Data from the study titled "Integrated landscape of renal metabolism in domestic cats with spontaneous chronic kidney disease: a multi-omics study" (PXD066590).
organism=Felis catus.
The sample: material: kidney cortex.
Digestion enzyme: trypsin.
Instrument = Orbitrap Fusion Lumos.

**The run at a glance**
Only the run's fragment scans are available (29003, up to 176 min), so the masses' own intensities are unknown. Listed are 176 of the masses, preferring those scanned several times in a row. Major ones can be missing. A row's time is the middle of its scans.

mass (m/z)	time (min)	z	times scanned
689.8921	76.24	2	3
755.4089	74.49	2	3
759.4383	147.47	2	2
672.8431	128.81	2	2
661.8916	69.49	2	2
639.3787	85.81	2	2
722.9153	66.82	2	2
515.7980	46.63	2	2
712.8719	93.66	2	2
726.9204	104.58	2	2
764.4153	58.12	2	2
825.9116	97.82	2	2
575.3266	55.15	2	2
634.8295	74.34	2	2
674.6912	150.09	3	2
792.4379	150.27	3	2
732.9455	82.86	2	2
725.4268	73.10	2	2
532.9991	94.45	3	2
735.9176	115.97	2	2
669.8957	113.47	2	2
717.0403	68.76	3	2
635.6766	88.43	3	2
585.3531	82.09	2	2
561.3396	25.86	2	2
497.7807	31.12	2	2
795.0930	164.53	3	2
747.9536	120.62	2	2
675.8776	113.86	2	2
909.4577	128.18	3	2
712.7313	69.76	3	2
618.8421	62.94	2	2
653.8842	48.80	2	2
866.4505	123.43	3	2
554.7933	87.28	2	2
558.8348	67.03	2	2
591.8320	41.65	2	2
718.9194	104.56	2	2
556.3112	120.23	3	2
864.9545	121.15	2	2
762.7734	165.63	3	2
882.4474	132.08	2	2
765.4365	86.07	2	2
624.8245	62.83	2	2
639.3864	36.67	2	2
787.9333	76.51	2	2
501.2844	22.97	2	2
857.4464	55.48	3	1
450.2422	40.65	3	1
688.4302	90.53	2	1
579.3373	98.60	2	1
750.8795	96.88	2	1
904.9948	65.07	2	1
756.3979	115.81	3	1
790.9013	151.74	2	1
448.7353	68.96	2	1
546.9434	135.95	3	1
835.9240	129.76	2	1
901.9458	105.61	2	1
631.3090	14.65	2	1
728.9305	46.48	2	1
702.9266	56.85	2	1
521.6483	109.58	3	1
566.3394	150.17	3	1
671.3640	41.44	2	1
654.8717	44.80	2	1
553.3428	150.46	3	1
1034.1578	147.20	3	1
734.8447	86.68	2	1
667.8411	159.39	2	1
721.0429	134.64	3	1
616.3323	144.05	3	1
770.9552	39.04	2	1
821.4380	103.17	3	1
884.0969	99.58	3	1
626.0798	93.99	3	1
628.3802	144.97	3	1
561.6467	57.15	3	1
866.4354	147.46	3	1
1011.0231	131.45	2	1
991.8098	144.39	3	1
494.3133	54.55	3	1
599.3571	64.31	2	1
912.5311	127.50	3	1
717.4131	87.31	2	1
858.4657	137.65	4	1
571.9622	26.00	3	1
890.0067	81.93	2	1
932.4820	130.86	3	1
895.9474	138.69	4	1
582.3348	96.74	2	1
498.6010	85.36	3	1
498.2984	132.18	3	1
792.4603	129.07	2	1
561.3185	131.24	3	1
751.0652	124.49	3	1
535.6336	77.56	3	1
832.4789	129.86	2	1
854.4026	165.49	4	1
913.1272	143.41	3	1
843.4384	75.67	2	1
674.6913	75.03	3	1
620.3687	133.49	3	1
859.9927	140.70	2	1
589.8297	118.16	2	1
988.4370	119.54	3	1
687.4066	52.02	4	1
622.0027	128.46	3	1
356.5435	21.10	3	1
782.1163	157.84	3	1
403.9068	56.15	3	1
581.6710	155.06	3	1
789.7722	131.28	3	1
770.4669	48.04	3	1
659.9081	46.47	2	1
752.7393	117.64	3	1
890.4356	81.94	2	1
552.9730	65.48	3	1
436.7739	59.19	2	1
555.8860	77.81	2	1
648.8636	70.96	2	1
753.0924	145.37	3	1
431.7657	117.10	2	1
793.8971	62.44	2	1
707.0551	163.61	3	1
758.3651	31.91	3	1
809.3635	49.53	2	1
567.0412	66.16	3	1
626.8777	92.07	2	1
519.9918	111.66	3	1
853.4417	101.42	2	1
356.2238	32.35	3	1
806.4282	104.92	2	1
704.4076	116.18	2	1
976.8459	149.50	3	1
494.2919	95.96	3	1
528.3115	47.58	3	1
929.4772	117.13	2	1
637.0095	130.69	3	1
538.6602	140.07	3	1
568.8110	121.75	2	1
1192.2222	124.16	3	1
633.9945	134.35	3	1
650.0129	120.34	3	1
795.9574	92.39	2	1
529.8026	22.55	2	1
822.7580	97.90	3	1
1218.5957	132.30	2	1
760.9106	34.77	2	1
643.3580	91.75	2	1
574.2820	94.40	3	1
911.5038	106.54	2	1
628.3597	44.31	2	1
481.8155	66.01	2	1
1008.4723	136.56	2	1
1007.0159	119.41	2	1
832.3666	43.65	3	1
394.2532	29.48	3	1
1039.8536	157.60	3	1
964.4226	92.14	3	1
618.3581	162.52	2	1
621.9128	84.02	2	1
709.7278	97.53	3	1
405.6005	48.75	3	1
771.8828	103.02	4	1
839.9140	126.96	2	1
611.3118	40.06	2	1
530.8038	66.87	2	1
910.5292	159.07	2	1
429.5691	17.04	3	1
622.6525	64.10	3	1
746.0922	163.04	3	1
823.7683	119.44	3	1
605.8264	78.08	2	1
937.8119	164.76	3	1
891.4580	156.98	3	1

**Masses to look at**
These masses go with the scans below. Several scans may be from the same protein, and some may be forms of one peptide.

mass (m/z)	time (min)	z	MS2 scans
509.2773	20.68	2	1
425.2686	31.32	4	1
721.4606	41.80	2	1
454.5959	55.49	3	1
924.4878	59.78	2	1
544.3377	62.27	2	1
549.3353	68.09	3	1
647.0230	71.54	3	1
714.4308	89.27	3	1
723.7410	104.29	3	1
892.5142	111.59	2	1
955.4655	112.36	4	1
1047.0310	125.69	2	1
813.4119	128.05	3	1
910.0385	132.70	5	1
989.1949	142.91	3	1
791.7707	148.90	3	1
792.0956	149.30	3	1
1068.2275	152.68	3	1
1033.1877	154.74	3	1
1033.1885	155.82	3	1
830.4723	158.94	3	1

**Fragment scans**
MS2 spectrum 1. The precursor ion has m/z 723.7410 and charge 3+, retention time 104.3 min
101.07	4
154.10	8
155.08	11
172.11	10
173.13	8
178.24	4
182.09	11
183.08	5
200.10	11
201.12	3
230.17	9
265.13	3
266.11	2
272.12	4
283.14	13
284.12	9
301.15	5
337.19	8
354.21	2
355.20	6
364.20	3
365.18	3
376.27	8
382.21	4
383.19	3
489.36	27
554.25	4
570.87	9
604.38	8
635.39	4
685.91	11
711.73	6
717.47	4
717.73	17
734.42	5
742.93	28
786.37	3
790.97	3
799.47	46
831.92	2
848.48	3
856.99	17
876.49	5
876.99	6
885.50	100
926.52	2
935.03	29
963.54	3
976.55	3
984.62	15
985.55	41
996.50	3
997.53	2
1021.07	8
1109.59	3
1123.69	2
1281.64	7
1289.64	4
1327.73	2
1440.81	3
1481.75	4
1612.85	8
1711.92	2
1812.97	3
Candidate: QATVGDINTERPGLLDLK(tmt), almost certain, 99%
From: Acyl-CoA-binding protein (REEP5, A0ABI7WN12)
Annotated peaks: 101.07 = a(1), 155.08 = int PG, 172.11 = a(2), 173.13 = int TV-CO, 182.09 = b(2)-H2O, 183.08 = b(2)-NH3, 200.10 = b(2), 201.12 = int TV, 230.17 = whole tag, 272.12 = int VGD, 283.14 = b(3)-H2O, 284.12 = b(3)-NH3, 301.15 = b(3), 376.27 = y(1), 382.21 = b(4)-H2O, 383.19 = b(4)-NH3, 489.36 = y(2), 554.25 = b(6)-H2O, 570.87 = y(8) 2+, 604.38 = y(3), 635.39 = y(9) 2+, 685.91 = y(10) 2+, 717.47 = y(4), 717.73 = prec-H2O 3+, 734.42 = y(11)-NH3 2+, 742.93 = y(11) 2+, 790.97 = y(12)-NH3 2+, 799.47 = y(12) 2+, 831.92 = b(16)-H2O 2+, 848.48 = y(13)-NH3 2+, 856.99 = y(13) 2+, 876.49 = y(14)-H2O 2+, 876.99 = y(14)-NH3 2+, 885.50 = y(14) 2+, 926.52 = y(15)-NH3 2+, 935.03 = y(15) 2+, 976.55 = y(16)-H2O 2+, 984.62 = y(7), 985.55 = y(16) 2+, 1021.07 = y(17) 2+, 1123.69 = y(8)-NH3

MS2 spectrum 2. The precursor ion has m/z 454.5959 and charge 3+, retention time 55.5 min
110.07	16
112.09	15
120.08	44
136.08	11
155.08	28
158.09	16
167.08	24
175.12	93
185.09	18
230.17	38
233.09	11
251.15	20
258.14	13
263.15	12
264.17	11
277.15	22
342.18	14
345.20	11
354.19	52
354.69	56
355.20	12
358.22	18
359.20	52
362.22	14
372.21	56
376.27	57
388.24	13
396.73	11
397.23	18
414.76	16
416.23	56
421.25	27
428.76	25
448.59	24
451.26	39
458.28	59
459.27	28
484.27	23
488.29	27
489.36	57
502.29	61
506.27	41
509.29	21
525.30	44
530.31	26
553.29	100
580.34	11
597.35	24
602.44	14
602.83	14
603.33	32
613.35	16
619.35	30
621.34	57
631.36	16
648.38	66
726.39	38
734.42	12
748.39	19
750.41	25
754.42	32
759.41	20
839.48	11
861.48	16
Candidate: (tmt)-DRIEIFPSR, almost certain, 99%
From: V-type proton ATPase subunit D (A0ABI8AAC6)
Annotated peaks: 112.09 = imm(R-NH3), 120.08 = imm(F), 158.09 = y(1)-NH3, 175.12 = y(1), 230.17 = whole tag, 251.15 = b(2) 2+, 342.18 = y(3)-NH3, 345.20 = b(1), 359.20 = y(3), 372.21 = b(4) 2+, 428.76 = b(5) 2+, 448.59 = prec-H2O 3+, 484.27 = b(2)-NH3, 502.29 = b(6) 2+, 506.27 = y(4), 509.29 = y(8) 2+, 597.35 = b(3)-NH3, 619.35 = y(5), 726.39 = b(4)-NH3, 748.39 = y(6), 839.48 = b(5)-NH3, 861.48 = y(7)

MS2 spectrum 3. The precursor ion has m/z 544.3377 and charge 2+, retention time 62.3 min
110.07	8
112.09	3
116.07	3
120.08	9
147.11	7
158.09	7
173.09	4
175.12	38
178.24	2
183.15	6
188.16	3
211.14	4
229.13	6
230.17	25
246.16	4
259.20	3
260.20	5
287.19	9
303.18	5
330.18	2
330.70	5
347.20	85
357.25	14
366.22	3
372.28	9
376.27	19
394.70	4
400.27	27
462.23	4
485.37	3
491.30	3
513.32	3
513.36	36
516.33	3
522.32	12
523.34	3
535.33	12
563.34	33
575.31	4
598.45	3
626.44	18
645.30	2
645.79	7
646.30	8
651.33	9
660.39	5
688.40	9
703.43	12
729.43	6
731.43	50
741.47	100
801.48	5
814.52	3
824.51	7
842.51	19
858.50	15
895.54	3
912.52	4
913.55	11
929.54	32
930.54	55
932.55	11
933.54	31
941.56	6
Candidate: (tmt)-GILIDTAR, almost certain, 99%
From: Beta-hexosaminidase subunit beta (HEXB, P49614)
Annotated peaks: 112.09 = imm(R-NH3), 158.09 = y(1)-NH3, 173.09 = int TA, 175.12 = y(1), 229.13 = y(2)-NH3, 230.17 = whole tag, 246.16 = y(2), 259.20 = a(1), 287.19 = b(1), 330.18 = y(3)-NH3, 347.20 = y(3), 372.28 = a(2), 400.27 = b(2), 462.23 = y(4), 485.37 = a(3), 513.36 = b(3), 535.33 = prec-H2O 2+, 575.31 = y(5), 598.45 = a(4), 626.44 = b(4), 688.40 = y(6), 741.47 = b(5), 801.48 = y(7), 814.52 = a(6), 824.51 = b(6)-H2O, 842.51 = b(6), 895.54 = b(7)-H2O, 913.55 = b(7)

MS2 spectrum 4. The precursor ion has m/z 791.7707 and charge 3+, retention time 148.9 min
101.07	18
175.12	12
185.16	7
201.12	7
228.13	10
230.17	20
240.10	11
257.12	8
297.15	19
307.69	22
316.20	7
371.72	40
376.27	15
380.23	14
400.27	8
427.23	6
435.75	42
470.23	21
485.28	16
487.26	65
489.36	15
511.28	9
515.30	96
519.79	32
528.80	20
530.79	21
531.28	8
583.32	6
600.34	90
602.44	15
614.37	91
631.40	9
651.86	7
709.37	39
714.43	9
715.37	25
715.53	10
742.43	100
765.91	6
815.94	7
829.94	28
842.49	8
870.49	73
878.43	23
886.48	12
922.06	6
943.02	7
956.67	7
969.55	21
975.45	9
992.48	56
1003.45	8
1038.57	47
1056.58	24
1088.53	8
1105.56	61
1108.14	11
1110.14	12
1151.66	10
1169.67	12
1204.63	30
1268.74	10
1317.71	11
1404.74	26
Candidate: (tmt)-GIDVQQVSLVINYDLPTNR, almost certain, 99%
From: RNA helicase (EIF4A2, A0ABI7ZCN2)
Annotated peaks: 101.07 = imm(Q), 175.12 = y(1), 201.12 = int SL, 228.13 = int VQ, 230.17 = whole tag, 257.12 = int QQ, 400.27 = b(2), 470.23 = y(4)-NH3, 487.26 = y(4), 515.30 = b(3), 583.32 = y(5)-NH3, 600.34 = y(5), 614.37 = b(4), 714.43 = a(5), 715.37 = y(6), 742.43 = b(5), 842.49 = a(6), 870.49 = b(6), 878.43 = y(7), 969.55 = b(7), 975.45 = y(8)-NH3, 992.48 = y(8), 1038.57 = b(8)-H2O, 1056.58 = b(8), 1088.53 = y(9)-NH3, 1105.56 = y(9), 1151.66 = b(9)-H2O, 1169.67 = b(9), 1204.63 = y(10), 1268.74 = b(10), 1317.71 = y(11), 1404.74 = y(12)

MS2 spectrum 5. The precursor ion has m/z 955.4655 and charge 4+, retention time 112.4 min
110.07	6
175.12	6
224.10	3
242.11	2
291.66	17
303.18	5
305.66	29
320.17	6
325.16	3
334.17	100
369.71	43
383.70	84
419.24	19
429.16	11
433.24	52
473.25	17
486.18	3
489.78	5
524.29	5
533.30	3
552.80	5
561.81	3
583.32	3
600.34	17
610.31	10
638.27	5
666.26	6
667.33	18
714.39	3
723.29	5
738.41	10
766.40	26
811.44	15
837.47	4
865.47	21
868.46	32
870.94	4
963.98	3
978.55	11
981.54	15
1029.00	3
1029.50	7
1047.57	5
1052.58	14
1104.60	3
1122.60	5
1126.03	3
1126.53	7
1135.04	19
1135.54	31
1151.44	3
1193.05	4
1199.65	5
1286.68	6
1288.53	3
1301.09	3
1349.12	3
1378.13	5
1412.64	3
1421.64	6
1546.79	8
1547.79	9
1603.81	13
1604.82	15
Candidate: (tmt)-QDHGVVISGPSEDPDMAGGHGPYSFALGPNPTVQR, almost certain, 99%
From: Cadherin domain-containing protein (CDH16, A0ABI7W4K3)
Annotated peaks: 110.07 = imm(H), 175.12 = y(1), 224.10 = int SGP-H2O, 242.11 = int SGP, 303.18 = y(2), 305.66 = b(3) 2+, 325.16 = b(4)-H2O 2+, 334.17 = b(4) 2+, 383.70 = b(5) 2+, 429.16 = int PSED, 433.24 = b(6) 2+, 473.25 = b(2), 489.78 = b(7) 2+, 524.29 = b(8)-H2O 2+, 533.30 = b(8) 2+, 552.80 = b(9)-H2O 2+, 561.81 = b(9) 2+, 583.32 = y(5)-NH3, 600.34 = y(5), 610.31 = b(3), 667.33 = b(4), 714.39 = y(6), 738.41 = a(5), 766.40 = b(5), 811.44 = y(7), 837.47 = a(6), 865.47 = b(6), 868.46 = y(8), 870.94 = y(16) 2+, 978.55 = b(7), 981.54 = y(9), 1029.00 = y(20) 2+, 1029.50 = y(20) 2+ isotope, 1047.57 = b(8)-H2O, 1052.58 = y(10), 1104.60 = b(9)-H2O, 1122.60 = b(9), 1126.03 = y(22)-H2O 2+, 1126.53 = y(22)-NH3 2+, 1135.04 = y(22) 2+, 1135.54 = y(22) 2+ isotope, 1199.65 = y(11), 1286.68 = y(12), 1349.12 = y(26) 2+, 1412.64 = y(28)-NH3 2+, 1546.79 = y(14), 1547.79 = y(14) isotope, 1603.81 = y(15), 1604.82 = y(15) isotope

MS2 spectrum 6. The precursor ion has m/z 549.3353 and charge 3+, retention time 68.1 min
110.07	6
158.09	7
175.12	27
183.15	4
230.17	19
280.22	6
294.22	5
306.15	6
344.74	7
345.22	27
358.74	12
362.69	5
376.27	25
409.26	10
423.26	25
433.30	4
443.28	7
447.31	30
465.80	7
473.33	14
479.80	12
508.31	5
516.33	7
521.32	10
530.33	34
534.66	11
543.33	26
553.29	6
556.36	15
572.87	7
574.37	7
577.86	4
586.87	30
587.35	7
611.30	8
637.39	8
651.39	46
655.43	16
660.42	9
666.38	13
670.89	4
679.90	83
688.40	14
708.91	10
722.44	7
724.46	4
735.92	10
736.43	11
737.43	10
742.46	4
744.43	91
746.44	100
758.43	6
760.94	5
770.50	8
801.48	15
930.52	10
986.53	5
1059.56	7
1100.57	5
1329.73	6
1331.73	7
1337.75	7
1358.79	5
Candidate: (tmt)-K(tmt)EELTLEGIR, almost certain, 99%
From: a variant or close relative of RNA helicase (EIF4A2, A0ABI7ZCN2)
Annotated peaks: 158.09 = y(1)-NH3, 175.12 = y(1), 230.17 = whole tag, 294.22 = b(1) 2+, 345.22 = y(3), 358.74 = b(2) 2+, 423.26 = b(3) 2+, 479.80 = b(4) 2+, 521.32 = b(5)-H2O 2+, 530.33 = b(5) 2+, 543.33 = prec-H2O 3+, 577.86 = b(6)-H2O 2+, 586.87 = b(6) 2+, 587.35 = y(5), 651.39 = b(7) 2+, 670.89 = b(8)-H2O 2+, 679.90 = b(8) 2+, 688.40 = y(6), 736.43 = b(9) 2+, 801.48 = y(7), 930.52 = y(8), 1059.56 = y(9), 1358.79 = b(8)

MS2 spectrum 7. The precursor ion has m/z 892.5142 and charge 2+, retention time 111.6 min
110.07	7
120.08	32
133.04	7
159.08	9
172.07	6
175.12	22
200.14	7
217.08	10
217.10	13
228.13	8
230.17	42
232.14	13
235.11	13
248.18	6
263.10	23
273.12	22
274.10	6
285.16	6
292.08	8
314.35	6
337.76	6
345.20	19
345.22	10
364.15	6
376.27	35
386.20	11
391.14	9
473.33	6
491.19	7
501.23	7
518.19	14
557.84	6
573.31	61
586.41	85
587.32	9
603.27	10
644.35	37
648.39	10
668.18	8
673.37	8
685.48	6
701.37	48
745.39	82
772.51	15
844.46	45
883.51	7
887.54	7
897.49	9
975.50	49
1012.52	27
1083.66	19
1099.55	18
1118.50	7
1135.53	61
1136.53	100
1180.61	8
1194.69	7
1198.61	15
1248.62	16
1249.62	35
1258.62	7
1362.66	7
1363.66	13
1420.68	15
Candidate: (tmt)-DLDQPVDSVPLK(tmt), almost certain, 99%
From: Cadherin domain-containing protein (CDH16, A0ABI7W4K3)
Annotated peaks: 230.17 = whole tag, 345.20 = b(1), 376.27 = y(1), 573.31 = b(3), 586.41 = y(3), 673.37 = a(4), 685.48 = y(4), 701.37 = b(4), 772.51 = y(5), 883.51 = prec-H2O 2+, 887.54 = y(6), 897.49 = b(6), 1012.52 = b(7), 1083.66 = y(8), 1099.55 = b(8), 1180.61 = b(9)-H2O, 1194.69 = y(9)-NH3, 1198.61 = b(9)

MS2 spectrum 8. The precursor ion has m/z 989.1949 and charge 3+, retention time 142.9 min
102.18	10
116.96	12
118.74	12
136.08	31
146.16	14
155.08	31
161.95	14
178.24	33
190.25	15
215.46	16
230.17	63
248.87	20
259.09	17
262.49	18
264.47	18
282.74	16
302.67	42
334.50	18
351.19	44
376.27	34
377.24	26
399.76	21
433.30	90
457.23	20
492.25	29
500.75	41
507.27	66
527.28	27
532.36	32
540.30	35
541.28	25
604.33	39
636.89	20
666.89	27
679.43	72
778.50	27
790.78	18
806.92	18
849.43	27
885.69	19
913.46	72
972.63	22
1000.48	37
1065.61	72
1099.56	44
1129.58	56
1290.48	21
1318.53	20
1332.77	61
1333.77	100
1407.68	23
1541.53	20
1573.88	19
Candidate: (tmt)-YGGPPPDSVYSGVQPGIGTEVFVGK(tmt), almost certain, 99%
From: RRM domain-containing protein (HNRNPR, A0ABI8A0B9)
Annotated peaks: 136.08 = imm(Y), 155.08 = int GP, 230.17 = whole tag, 376.27 = y(1), 433.30 = y(2), 507.27 = b(3), 532.36 = y(3), 604.33 = b(4), 666.89 = y(11) 2+, 679.43 = y(4), 778.50 = y(5), 913.46 = b(7), 1000.48 = b(8), 1065.61 = y(8), 1099.56 = b(9), 1332.77 = y(11)

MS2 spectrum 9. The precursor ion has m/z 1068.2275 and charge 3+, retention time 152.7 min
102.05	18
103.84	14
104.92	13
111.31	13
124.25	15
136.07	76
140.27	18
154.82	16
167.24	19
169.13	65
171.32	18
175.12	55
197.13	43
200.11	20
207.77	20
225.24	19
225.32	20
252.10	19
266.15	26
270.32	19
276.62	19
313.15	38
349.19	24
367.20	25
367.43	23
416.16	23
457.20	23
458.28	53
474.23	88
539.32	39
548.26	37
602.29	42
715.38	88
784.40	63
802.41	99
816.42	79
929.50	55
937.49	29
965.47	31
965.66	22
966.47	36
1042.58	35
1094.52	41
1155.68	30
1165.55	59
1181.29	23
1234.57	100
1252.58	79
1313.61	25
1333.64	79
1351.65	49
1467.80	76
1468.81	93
Candidate: (tmt)-LDQESYEASVPVSTPAGSLLLTIQPSDR, almost certain, 99%
From: Cadherin domain-containing protein (CDH16, A0ABI7W4K3)
Annotated peaks: 102.05 = imm(E), 136.07 = imm(Y), 169.13 = int VP-CO, 175.12 = y(1), 197.13 = int VP, 313.15 = int QPS, 349.19 = y(6)-H2O 2+, 457.20 = y(4)-NH3, 458.28 = b(2), 474.23 = y(4), 539.32 = int PAGSLL, 602.29 = y(5), 715.38 = b(4), 784.40 = b(5)-H2O, 802.41 = b(5), 816.42 = y(7), 929.50 = y(8), 965.47 = b(6), 966.47 = b(6) isotope, 1042.58 = y(9), 1094.52 = b(7), 1155.68 = y(10), 1165.55 = b(8), 1234.57 = b(9)-H2O, 1252.58 = b(9), 1333.64 = b(10)-H2O, 1351.65 = b(10), 1467.80 = y(14), 1468.81 = y(14) isotope

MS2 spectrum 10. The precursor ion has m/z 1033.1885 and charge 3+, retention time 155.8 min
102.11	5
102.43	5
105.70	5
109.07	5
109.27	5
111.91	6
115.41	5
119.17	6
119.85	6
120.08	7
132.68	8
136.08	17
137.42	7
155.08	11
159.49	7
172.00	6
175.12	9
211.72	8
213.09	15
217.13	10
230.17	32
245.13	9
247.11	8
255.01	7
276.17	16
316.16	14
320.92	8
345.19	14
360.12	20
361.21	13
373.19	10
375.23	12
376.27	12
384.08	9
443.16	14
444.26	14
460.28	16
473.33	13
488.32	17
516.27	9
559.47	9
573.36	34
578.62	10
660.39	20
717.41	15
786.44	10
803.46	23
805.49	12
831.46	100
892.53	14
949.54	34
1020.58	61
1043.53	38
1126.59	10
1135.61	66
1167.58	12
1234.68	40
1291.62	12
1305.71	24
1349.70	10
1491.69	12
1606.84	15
Candidate: (tmt)-MVLSGNPDM(ox)TAEGPFAVDAGSGFLLVTR, almost certain, 99%
From: Cadherin domain-containing protein (CDH16, A0ABI7W4K3)
Annotated peaks: 120.08 = imm(F), 155.08 = int GP, 175.12 = y(1), 213.09 = int PD, 217.13 = int PF-CO, 230.17 = whole tag, 245.13 = int PF, 276.17 = y(2), 316.16 = int PFA, 360.12 = int PDM(ox), 361.21 = b(1), 373.19 = int GPFA, 375.23 = y(3), 460.28 = b(2), 488.32 = y(4), 573.36 = b(3), 660.39 = b(4), 717.41 = b(5), 803.46 = a(6), 805.49 = y(7), 831.46 = b(6), 892.53 = y(8), 949.54 = y(9), 1020.58 = y(10), 1043.53 = b(8), 1135.61 = y(11), 1234.68 = y(12), 1291.62 = b(10), 1305.71 = y(13), 1491.69 = b(12), 1606.84 = y(16)

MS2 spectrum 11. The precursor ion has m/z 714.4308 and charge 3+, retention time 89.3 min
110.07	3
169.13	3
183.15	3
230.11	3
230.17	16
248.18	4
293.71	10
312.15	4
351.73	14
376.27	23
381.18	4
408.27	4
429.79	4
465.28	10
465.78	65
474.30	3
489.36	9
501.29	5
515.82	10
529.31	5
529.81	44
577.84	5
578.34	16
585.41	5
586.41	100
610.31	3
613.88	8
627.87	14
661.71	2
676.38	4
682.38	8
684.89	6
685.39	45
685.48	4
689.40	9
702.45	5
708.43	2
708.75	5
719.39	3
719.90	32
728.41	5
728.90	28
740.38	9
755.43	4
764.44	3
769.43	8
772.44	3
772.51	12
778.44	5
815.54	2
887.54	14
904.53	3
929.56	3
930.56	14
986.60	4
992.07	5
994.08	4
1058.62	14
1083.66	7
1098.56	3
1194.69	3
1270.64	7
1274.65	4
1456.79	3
Against scan 7, the neutral mass is about 357.26 Da heavier. Shared peaks include that scan's y(1), y(3), y(4), y(5), y(6) and y(8). Moved by the same mass: that scan's b(1) to 702.45 (b(2) here), b(3) to 930.56 (b(4) here), b(4) to 1058.62 (b(5) here), b(8) to 1456.79 (b(9) here).
Candidate: (tmt)-K(tmt)DLDQPVDSVPLK(tmt), almost certain, 99%
From: Cadherin domain-containing protein (CDH16, A0ABI7W4K3)
Annotated peaks: 230.17 = whole tag, 293.71 = y(3) 2+, 312.15 = int PVD, 351.73 = b(2) 2+, 376.27 = y(1), 408.27 = b(3) 2+, 465.78 = b(4) 2+, 489.36 = y(2), 529.81 = b(5) 2+, 578.34 = b(6) 2+, 586.41 = y(3), 627.87 = b(7) 2+, 676.38 = b(8)-H2O 2+, 685.39 = b(8) 2+, 685.48 = y(4), 702.45 = b(2), 708.43 = prec-H2O 3+, 708.75 = prec-NH3 3+, 719.90 = b(9)-H2O 2+, 728.90 = b(9) 2+, 769.43 = b(10)-H2O 2+, 772.51 = y(5), 778.44 = b(10) 2+, 815.54 = b(3), 887.54 = y(6), 930.56 = b(4), 986.60 = y(7), 1058.62 = b(5), 1083.66 = y(8), 1194.69 = y(9)-NH3, 1456.79 = b(9)

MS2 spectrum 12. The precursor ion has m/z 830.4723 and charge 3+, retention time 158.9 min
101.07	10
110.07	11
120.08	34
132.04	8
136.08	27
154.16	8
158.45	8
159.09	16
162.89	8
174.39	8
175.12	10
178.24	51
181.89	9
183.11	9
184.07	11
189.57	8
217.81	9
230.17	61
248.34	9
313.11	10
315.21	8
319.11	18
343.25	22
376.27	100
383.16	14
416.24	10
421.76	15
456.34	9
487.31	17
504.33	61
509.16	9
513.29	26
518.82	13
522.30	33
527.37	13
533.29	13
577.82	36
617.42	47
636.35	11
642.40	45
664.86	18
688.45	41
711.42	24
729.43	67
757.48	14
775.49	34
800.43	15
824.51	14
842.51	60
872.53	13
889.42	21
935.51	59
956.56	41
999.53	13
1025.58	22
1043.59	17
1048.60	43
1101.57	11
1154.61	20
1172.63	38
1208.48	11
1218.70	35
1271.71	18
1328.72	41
Candidate: (tmt)-ILADSINSEVGILC(cam)SALQK(tmt), almost certain, 99%
From: phenylalanine 4-monooxygenase (PAH, A0ABI7Y1B0)
Annotated peaks: 101.07 = imm(Q), 230.17 = whole tag, 319.11 = int C(cam)SA, 343.25 = b(1), 376.27 = y(1), 456.34 = b(2), 487.31 = y(2)-NH3, 504.33 = y(2), 527.37 = b(3), 617.42 = y(3), 642.40 = b(4), 688.45 = y(4), 711.42 = b(5)-H2O, 729.43 = b(5), 757.48 = y(5)-H2O, 775.49 = y(5), 824.51 = b(6)-H2O, 842.51 = b(6), 935.51 = y(6), 956.56 = b(7), 1025.58 = b(8)-H2O, 1043.59 = b(8), 1048.60 = y(7), 1154.61 = b(9)-H2O, 1172.63 = b(9), 1218.70 = y(9), 1271.71 = b(10), 1328.72 = b(11)

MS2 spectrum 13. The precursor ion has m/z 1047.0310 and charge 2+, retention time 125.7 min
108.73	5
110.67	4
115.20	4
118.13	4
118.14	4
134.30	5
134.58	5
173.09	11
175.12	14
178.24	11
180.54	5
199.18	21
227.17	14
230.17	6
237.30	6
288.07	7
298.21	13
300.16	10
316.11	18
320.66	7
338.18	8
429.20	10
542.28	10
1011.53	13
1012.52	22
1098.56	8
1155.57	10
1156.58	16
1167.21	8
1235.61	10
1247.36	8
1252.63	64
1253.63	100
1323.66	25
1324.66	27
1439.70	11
Candidate: LLAEDLDAPGSPNSYIVYR, almost certain, 99%
From: Cadherin domain-containing protein (CDH16, A0ABI7W4K3)
Annotated peaks: 175.12 = y(1), 199.18 = a(2), 227.17 = b(2), 298.21 = b(3), 300.16 = int LDA, 316.11 = int AED, 338.18 = y(2), 429.20 = int LAED, 542.28 = b(5), 1011.53 = y(8), 1098.56 = y(9), 1155.57 = y(10), 1235.61 = y(11)-NH3, 1252.63 = y(11), 1323.66 = y(12), 1324.66 = y(12) isotope

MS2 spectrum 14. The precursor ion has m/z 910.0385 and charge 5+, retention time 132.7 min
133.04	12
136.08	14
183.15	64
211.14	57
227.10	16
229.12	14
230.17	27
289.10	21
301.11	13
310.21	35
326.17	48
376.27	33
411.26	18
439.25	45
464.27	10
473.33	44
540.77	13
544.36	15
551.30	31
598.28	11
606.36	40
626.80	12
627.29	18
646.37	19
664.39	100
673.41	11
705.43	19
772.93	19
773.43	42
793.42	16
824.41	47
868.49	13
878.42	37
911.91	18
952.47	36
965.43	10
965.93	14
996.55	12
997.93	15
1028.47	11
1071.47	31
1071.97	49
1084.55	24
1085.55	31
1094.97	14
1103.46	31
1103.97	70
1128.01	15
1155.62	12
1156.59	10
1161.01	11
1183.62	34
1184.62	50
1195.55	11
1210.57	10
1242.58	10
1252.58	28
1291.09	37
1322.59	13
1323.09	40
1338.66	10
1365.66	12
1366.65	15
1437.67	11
Candidate: no peptide assigned
A peptide near this m/z would explain some peaks: (tmt)-YASIC(cam)QQNGIVPIVEPEILPDGDHDLK(tmt)R, charge 4, m/z 909.49; its peaks: 464.27 = b(2), 551.30 = b(3), 664.39 = b(4), 824.41 = b(5), 952.47 = b(6), 1184.62 = y(8)

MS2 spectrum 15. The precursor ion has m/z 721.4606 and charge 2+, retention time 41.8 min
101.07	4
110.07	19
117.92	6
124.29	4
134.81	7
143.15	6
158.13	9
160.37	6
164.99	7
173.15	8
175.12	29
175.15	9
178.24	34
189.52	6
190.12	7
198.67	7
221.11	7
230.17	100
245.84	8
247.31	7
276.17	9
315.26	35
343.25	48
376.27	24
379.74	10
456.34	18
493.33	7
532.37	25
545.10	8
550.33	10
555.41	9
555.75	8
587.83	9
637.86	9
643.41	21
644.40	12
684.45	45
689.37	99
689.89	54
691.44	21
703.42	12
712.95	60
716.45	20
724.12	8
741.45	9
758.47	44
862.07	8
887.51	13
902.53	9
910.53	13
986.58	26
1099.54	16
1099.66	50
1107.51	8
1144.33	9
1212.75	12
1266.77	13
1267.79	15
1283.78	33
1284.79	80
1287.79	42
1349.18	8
Candidate: (tmt)-IIEVPERK(tmt), more likely than not, 70%; (tmt)-IIVEPERK(tmt), less likely, 25%
From: V-type proton ATPase subunit D (A0ABI8AAC6), if the peptide is right
Annotated peaks (first sequence): 230.17 = whole tag, 315.26 = a(1), 343.25 = b(1), 376.27 = y(1), 379.74 = y(4) 2+, 456.34 = b(2), 532.37 = y(2), 550.33 = y(7) 2+, 643.41 = y(3)-H2O, 684.45 = b(4), 712.95 = prec-NH3 2+, 741.45 = y(4)-NH3, 758.47 = y(4), 986.58 = y(6), 1099.66 = y(7)

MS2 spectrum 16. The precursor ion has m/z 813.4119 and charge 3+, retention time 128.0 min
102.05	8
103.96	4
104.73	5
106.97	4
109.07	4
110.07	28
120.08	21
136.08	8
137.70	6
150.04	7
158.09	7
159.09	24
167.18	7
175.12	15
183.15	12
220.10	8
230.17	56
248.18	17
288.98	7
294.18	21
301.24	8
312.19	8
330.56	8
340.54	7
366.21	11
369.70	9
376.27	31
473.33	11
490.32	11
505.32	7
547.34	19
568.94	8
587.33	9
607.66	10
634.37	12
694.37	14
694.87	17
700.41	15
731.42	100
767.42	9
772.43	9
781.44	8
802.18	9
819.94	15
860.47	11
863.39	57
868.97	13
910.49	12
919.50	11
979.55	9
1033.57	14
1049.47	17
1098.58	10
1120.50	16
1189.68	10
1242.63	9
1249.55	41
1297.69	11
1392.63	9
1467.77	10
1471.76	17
Candidate: (tmt)-SSGDGTEWAEPITFPSGGGK(tmt), almost certain, 99%
From: Striatin N-terminal domain-containing protein (STRN3, A0ABI7Z804)
Annotated peaks: 102.05 = imm(E), 120.08 = imm(F), 159.09 = imm(W), 230.17 = whole tag, 294.18 = int PIT-H2O, 312.19 = int PIT, 366.21 = y(6) 2+, 376.27 = y(1), 490.32 = y(3), 547.34 = y(4), 634.37 = y(5), 731.42 = y(6), 863.39 = b(7), 979.55 = y(8), 1049.47 = b(8), 1120.50 = b(9), 1189.68 = y(10), 1249.55 = b(10)

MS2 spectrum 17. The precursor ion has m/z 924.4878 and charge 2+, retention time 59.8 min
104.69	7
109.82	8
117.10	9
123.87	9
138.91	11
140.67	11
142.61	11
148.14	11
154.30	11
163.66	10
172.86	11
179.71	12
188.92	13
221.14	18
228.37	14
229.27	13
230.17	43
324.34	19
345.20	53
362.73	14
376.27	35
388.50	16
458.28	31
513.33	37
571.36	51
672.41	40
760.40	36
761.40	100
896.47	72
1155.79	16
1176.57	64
Candidate: (tmt)-DLLTPC(cam)YNEHK(tmt), almost certain, 99%
From: Beta-hexosaminidase subunit beta (HEXB, P49614)
Annotated peaks: 230.17 = whole tag, 345.20 = b(1), 376.27 = y(1), 458.28 = b(2), 513.33 = y(2), 571.36 = b(3), 672.41 = b(4), 1176.57 = y(7)

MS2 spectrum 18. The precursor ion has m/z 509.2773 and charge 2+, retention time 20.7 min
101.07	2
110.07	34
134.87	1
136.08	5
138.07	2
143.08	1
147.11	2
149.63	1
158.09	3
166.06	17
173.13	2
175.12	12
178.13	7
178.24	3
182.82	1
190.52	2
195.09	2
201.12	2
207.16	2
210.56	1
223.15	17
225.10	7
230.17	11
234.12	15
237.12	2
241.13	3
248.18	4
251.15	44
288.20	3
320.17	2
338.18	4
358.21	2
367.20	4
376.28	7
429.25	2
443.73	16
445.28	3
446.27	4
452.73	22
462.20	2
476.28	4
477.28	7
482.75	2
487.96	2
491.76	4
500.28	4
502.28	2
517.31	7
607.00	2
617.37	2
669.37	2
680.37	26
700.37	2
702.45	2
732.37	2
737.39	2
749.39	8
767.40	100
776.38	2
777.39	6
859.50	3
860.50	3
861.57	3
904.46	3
Candidate: none found

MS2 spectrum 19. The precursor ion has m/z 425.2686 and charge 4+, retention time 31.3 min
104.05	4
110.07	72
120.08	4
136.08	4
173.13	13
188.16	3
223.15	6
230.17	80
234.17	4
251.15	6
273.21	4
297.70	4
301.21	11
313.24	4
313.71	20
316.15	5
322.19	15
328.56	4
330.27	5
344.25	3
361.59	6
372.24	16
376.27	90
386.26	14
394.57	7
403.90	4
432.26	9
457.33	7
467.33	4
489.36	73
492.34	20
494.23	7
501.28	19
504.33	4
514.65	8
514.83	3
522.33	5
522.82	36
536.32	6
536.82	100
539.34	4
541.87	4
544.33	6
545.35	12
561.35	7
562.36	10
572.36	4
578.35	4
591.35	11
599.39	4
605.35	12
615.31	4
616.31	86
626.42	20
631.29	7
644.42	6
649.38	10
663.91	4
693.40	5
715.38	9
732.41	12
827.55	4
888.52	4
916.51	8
Candidate: (tmt)-AAEDVK(tmt)HLK(tmt), almost certain, 99%
From: Acyl-CoA-binding protein (REEP5, A0ABI7WN12)
Annotated peaks: 110.07 = imm(H), 223.15 = int HL-CO, 230.17 = whole tag, 251.15 = int HL, 273.21 = a(1), 301.21 = b(1), 313.71 = y(3) 2+, 328.56 = y(4) 3+, 344.25 = a(2), 361.59 = y(5) 3+, 372.24 = b(2), 376.27 = y(1), 403.90 = b(7) 3+, 457.33 = int VK(tmt), 489.36 = y(2), 492.34 = y(4) 2+, 501.28 = b(3), 536.82 = b(6) 2+, 541.87 = y(5) 2+, 572.36 = int DVK(tmt), 599.39 = y(6) 2+, 605.35 = b(7) 2+, 616.31 = b(4), 626.42 = y(3), 663.91 = y(7) 2+, 715.38 = b(5)

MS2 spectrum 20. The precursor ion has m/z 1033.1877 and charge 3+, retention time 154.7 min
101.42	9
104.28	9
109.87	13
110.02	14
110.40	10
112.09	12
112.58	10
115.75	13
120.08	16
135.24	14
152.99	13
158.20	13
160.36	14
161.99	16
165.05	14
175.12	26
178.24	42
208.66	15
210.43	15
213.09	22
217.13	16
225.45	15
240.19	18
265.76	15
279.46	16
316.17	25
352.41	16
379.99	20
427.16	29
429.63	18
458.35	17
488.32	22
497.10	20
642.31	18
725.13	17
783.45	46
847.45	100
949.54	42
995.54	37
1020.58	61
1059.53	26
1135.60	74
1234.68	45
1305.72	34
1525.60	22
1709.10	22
Same precursor as scan 10. A modification may sit on another residue here, which would move the fragments between the two sites. Recurring here: scan 10's y(1), y(4), y(9), y(10), y(11), y(12) and y(13).
Candidate: (tmt)-M(ox)VLSGNPDMTAEGPFAVDAGSGFLLVTR, highly likely, 90%
From: Cadherin domain-containing protein (CDH16, A0ABI7W4K3)
Annotated peaks: 112.09 = imm(R-NH3), 120.08 = imm(F), 175.12 = y(1), 213.09 = int PD, 316.17 = int PFA, 488.32 = y(4), 783.45 = b(6)-CH4SO, 847.45 = b(6), 949.54 = y(9), 995.54 = b(8)-CH4SO, 1020.58 = y(10), 1059.53 = b(8), 1135.60 = y(11), 1234.68 = y(12), 1305.72 = y(13)

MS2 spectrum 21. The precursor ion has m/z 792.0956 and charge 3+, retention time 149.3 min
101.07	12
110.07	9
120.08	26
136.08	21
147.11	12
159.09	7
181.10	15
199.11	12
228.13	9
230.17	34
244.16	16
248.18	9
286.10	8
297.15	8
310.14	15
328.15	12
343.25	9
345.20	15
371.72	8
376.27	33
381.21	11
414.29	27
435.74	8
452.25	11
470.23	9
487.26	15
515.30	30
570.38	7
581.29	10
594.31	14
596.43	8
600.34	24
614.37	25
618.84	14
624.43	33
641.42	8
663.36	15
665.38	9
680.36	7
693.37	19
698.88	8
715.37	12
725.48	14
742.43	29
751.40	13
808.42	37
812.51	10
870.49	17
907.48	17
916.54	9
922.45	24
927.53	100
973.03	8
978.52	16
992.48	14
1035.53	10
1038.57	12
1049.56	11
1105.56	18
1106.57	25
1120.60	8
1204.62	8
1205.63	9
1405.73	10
Candidate: none found

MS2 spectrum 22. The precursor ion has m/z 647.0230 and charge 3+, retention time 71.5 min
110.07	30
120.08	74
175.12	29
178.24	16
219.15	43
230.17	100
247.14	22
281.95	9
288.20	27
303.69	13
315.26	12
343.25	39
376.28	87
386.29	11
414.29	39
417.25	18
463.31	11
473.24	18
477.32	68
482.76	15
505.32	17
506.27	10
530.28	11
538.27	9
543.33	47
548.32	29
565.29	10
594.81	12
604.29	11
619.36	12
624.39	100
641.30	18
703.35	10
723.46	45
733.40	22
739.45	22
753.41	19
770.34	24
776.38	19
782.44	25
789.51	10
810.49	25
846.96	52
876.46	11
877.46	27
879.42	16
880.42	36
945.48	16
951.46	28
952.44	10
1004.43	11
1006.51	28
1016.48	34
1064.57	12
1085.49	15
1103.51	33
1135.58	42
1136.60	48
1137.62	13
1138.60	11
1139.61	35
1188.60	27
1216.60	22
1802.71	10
Candidate: (tmt)-ALEPVAPSPDNAGDK(tmt), highly likely, 95%
From: Tensin 3 (TNS3, A0ABI7X8N7)
Annotated peaks: 230.17 = whole tag, 376.28 = y(1), 386.29 = a(2), 414.29 = b(2), 473.24 = y(7) 2+, 543.33 = b(3), 548.32 = y(3), 565.29 = y(9) 2+, 619.36 = y(4), 733.40 = y(5), 739.45 = b(5), 810.49 = b(6), 945.48 = y(7)

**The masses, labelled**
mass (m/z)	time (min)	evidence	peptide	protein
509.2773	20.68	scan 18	no label	-
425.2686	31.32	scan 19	(tmt)-AAEDVK(tmt)HLK(tmt)	REEP5
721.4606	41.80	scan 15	(tmt)-IIEVPERK(tmt) (uncertain)	V-type proton ATPase subunit D (A0ABI8AAC6), if the peptide is right
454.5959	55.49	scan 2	(tmt)-DRIEIFPSR	V-type proton ATPase subunit D (A0ABI8AAC6)
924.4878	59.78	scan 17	(tmt)-DLLTPC(cam)YNEHK(tmt)	HEXB
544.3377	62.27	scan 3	(tmt)-GILIDTAR	HEXB
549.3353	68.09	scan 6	(tmt)-K(tmt)EELTLEGIR	a variant or close relative of EIF4A2
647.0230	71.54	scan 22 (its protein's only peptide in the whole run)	(tmt)-ALEPVAPSPDNAGDK(tmt)	TNS3 (rests on one peptide)
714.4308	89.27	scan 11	(tmt)-K(tmt)DLDQPVDSVPLK(tmt)	CDH16
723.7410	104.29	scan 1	QATVGDINTERPGLLDLK(tmt)	REEP5
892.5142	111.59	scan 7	(tmt)-DLDQPVDSVPLK(tmt)	CDH16
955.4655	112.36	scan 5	(tmt)-QDHGVVISGPSEDPDMAGGHGPYSFALGPNPTVQR	CDH16
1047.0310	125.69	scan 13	LLAEDLDAPGSPNSYIVYR	CDH16
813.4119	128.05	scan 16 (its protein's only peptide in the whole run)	(tmt)-SSGDGTEWAEPITFPSGGGK(tmt)	STRN3 (rests on one peptide)
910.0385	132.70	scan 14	no label	-
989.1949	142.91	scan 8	(tmt)-YGGPPPDSVYSGVQPGIGTEVFVGK(tmt)	HNRNPR
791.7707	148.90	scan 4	(tmt)-GIDVQQVSLVINYDLPTNR	EIF4A2
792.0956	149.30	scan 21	no label	-
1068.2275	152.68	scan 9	(tmt)-LDQESYEASVPVSTPAGSLLLTIQPSDR	CDH16
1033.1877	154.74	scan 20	(tmt)-M(ox)VLSGNPDMTAEGPFAVDAGSGFLLVTR	CDH16
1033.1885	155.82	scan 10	(tmt)-MVLSGNPDM(ox)TAEGPFAVDAGSGFLLVTR	CDH16
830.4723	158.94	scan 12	(tmt)-ILADSINSEVGILC(cam)SALQK(tmt)	PAH

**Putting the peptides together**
- Scans 1 and 19: 2 peptides of Acyl-CoA-binding protein (REEP5, A0ABI7WN12). These scans cover residues 99-107 and 124-141 of its 177 residues.
- Scans 3 and 17: 2 peptides of Beta-hexosaminidase subunit beta (HEXB, P49614). These scans cover residues 178-185 and 278-288 of its 531 residues.
- Scans 4 and 6: 2 peptides of RNA helicase (EIF4A2, A0ABI7ZCN2) or of its close relatives.
- Scans 5, 7, 9, 10, 11, 13 and 20: 6 peptides of Cadherin domain-containing protein (CDH16, A0ABI7W4K3). These scans cover residues 55-82, 358-376, 564-591, 680-714 and 814-826 of its 829 residues.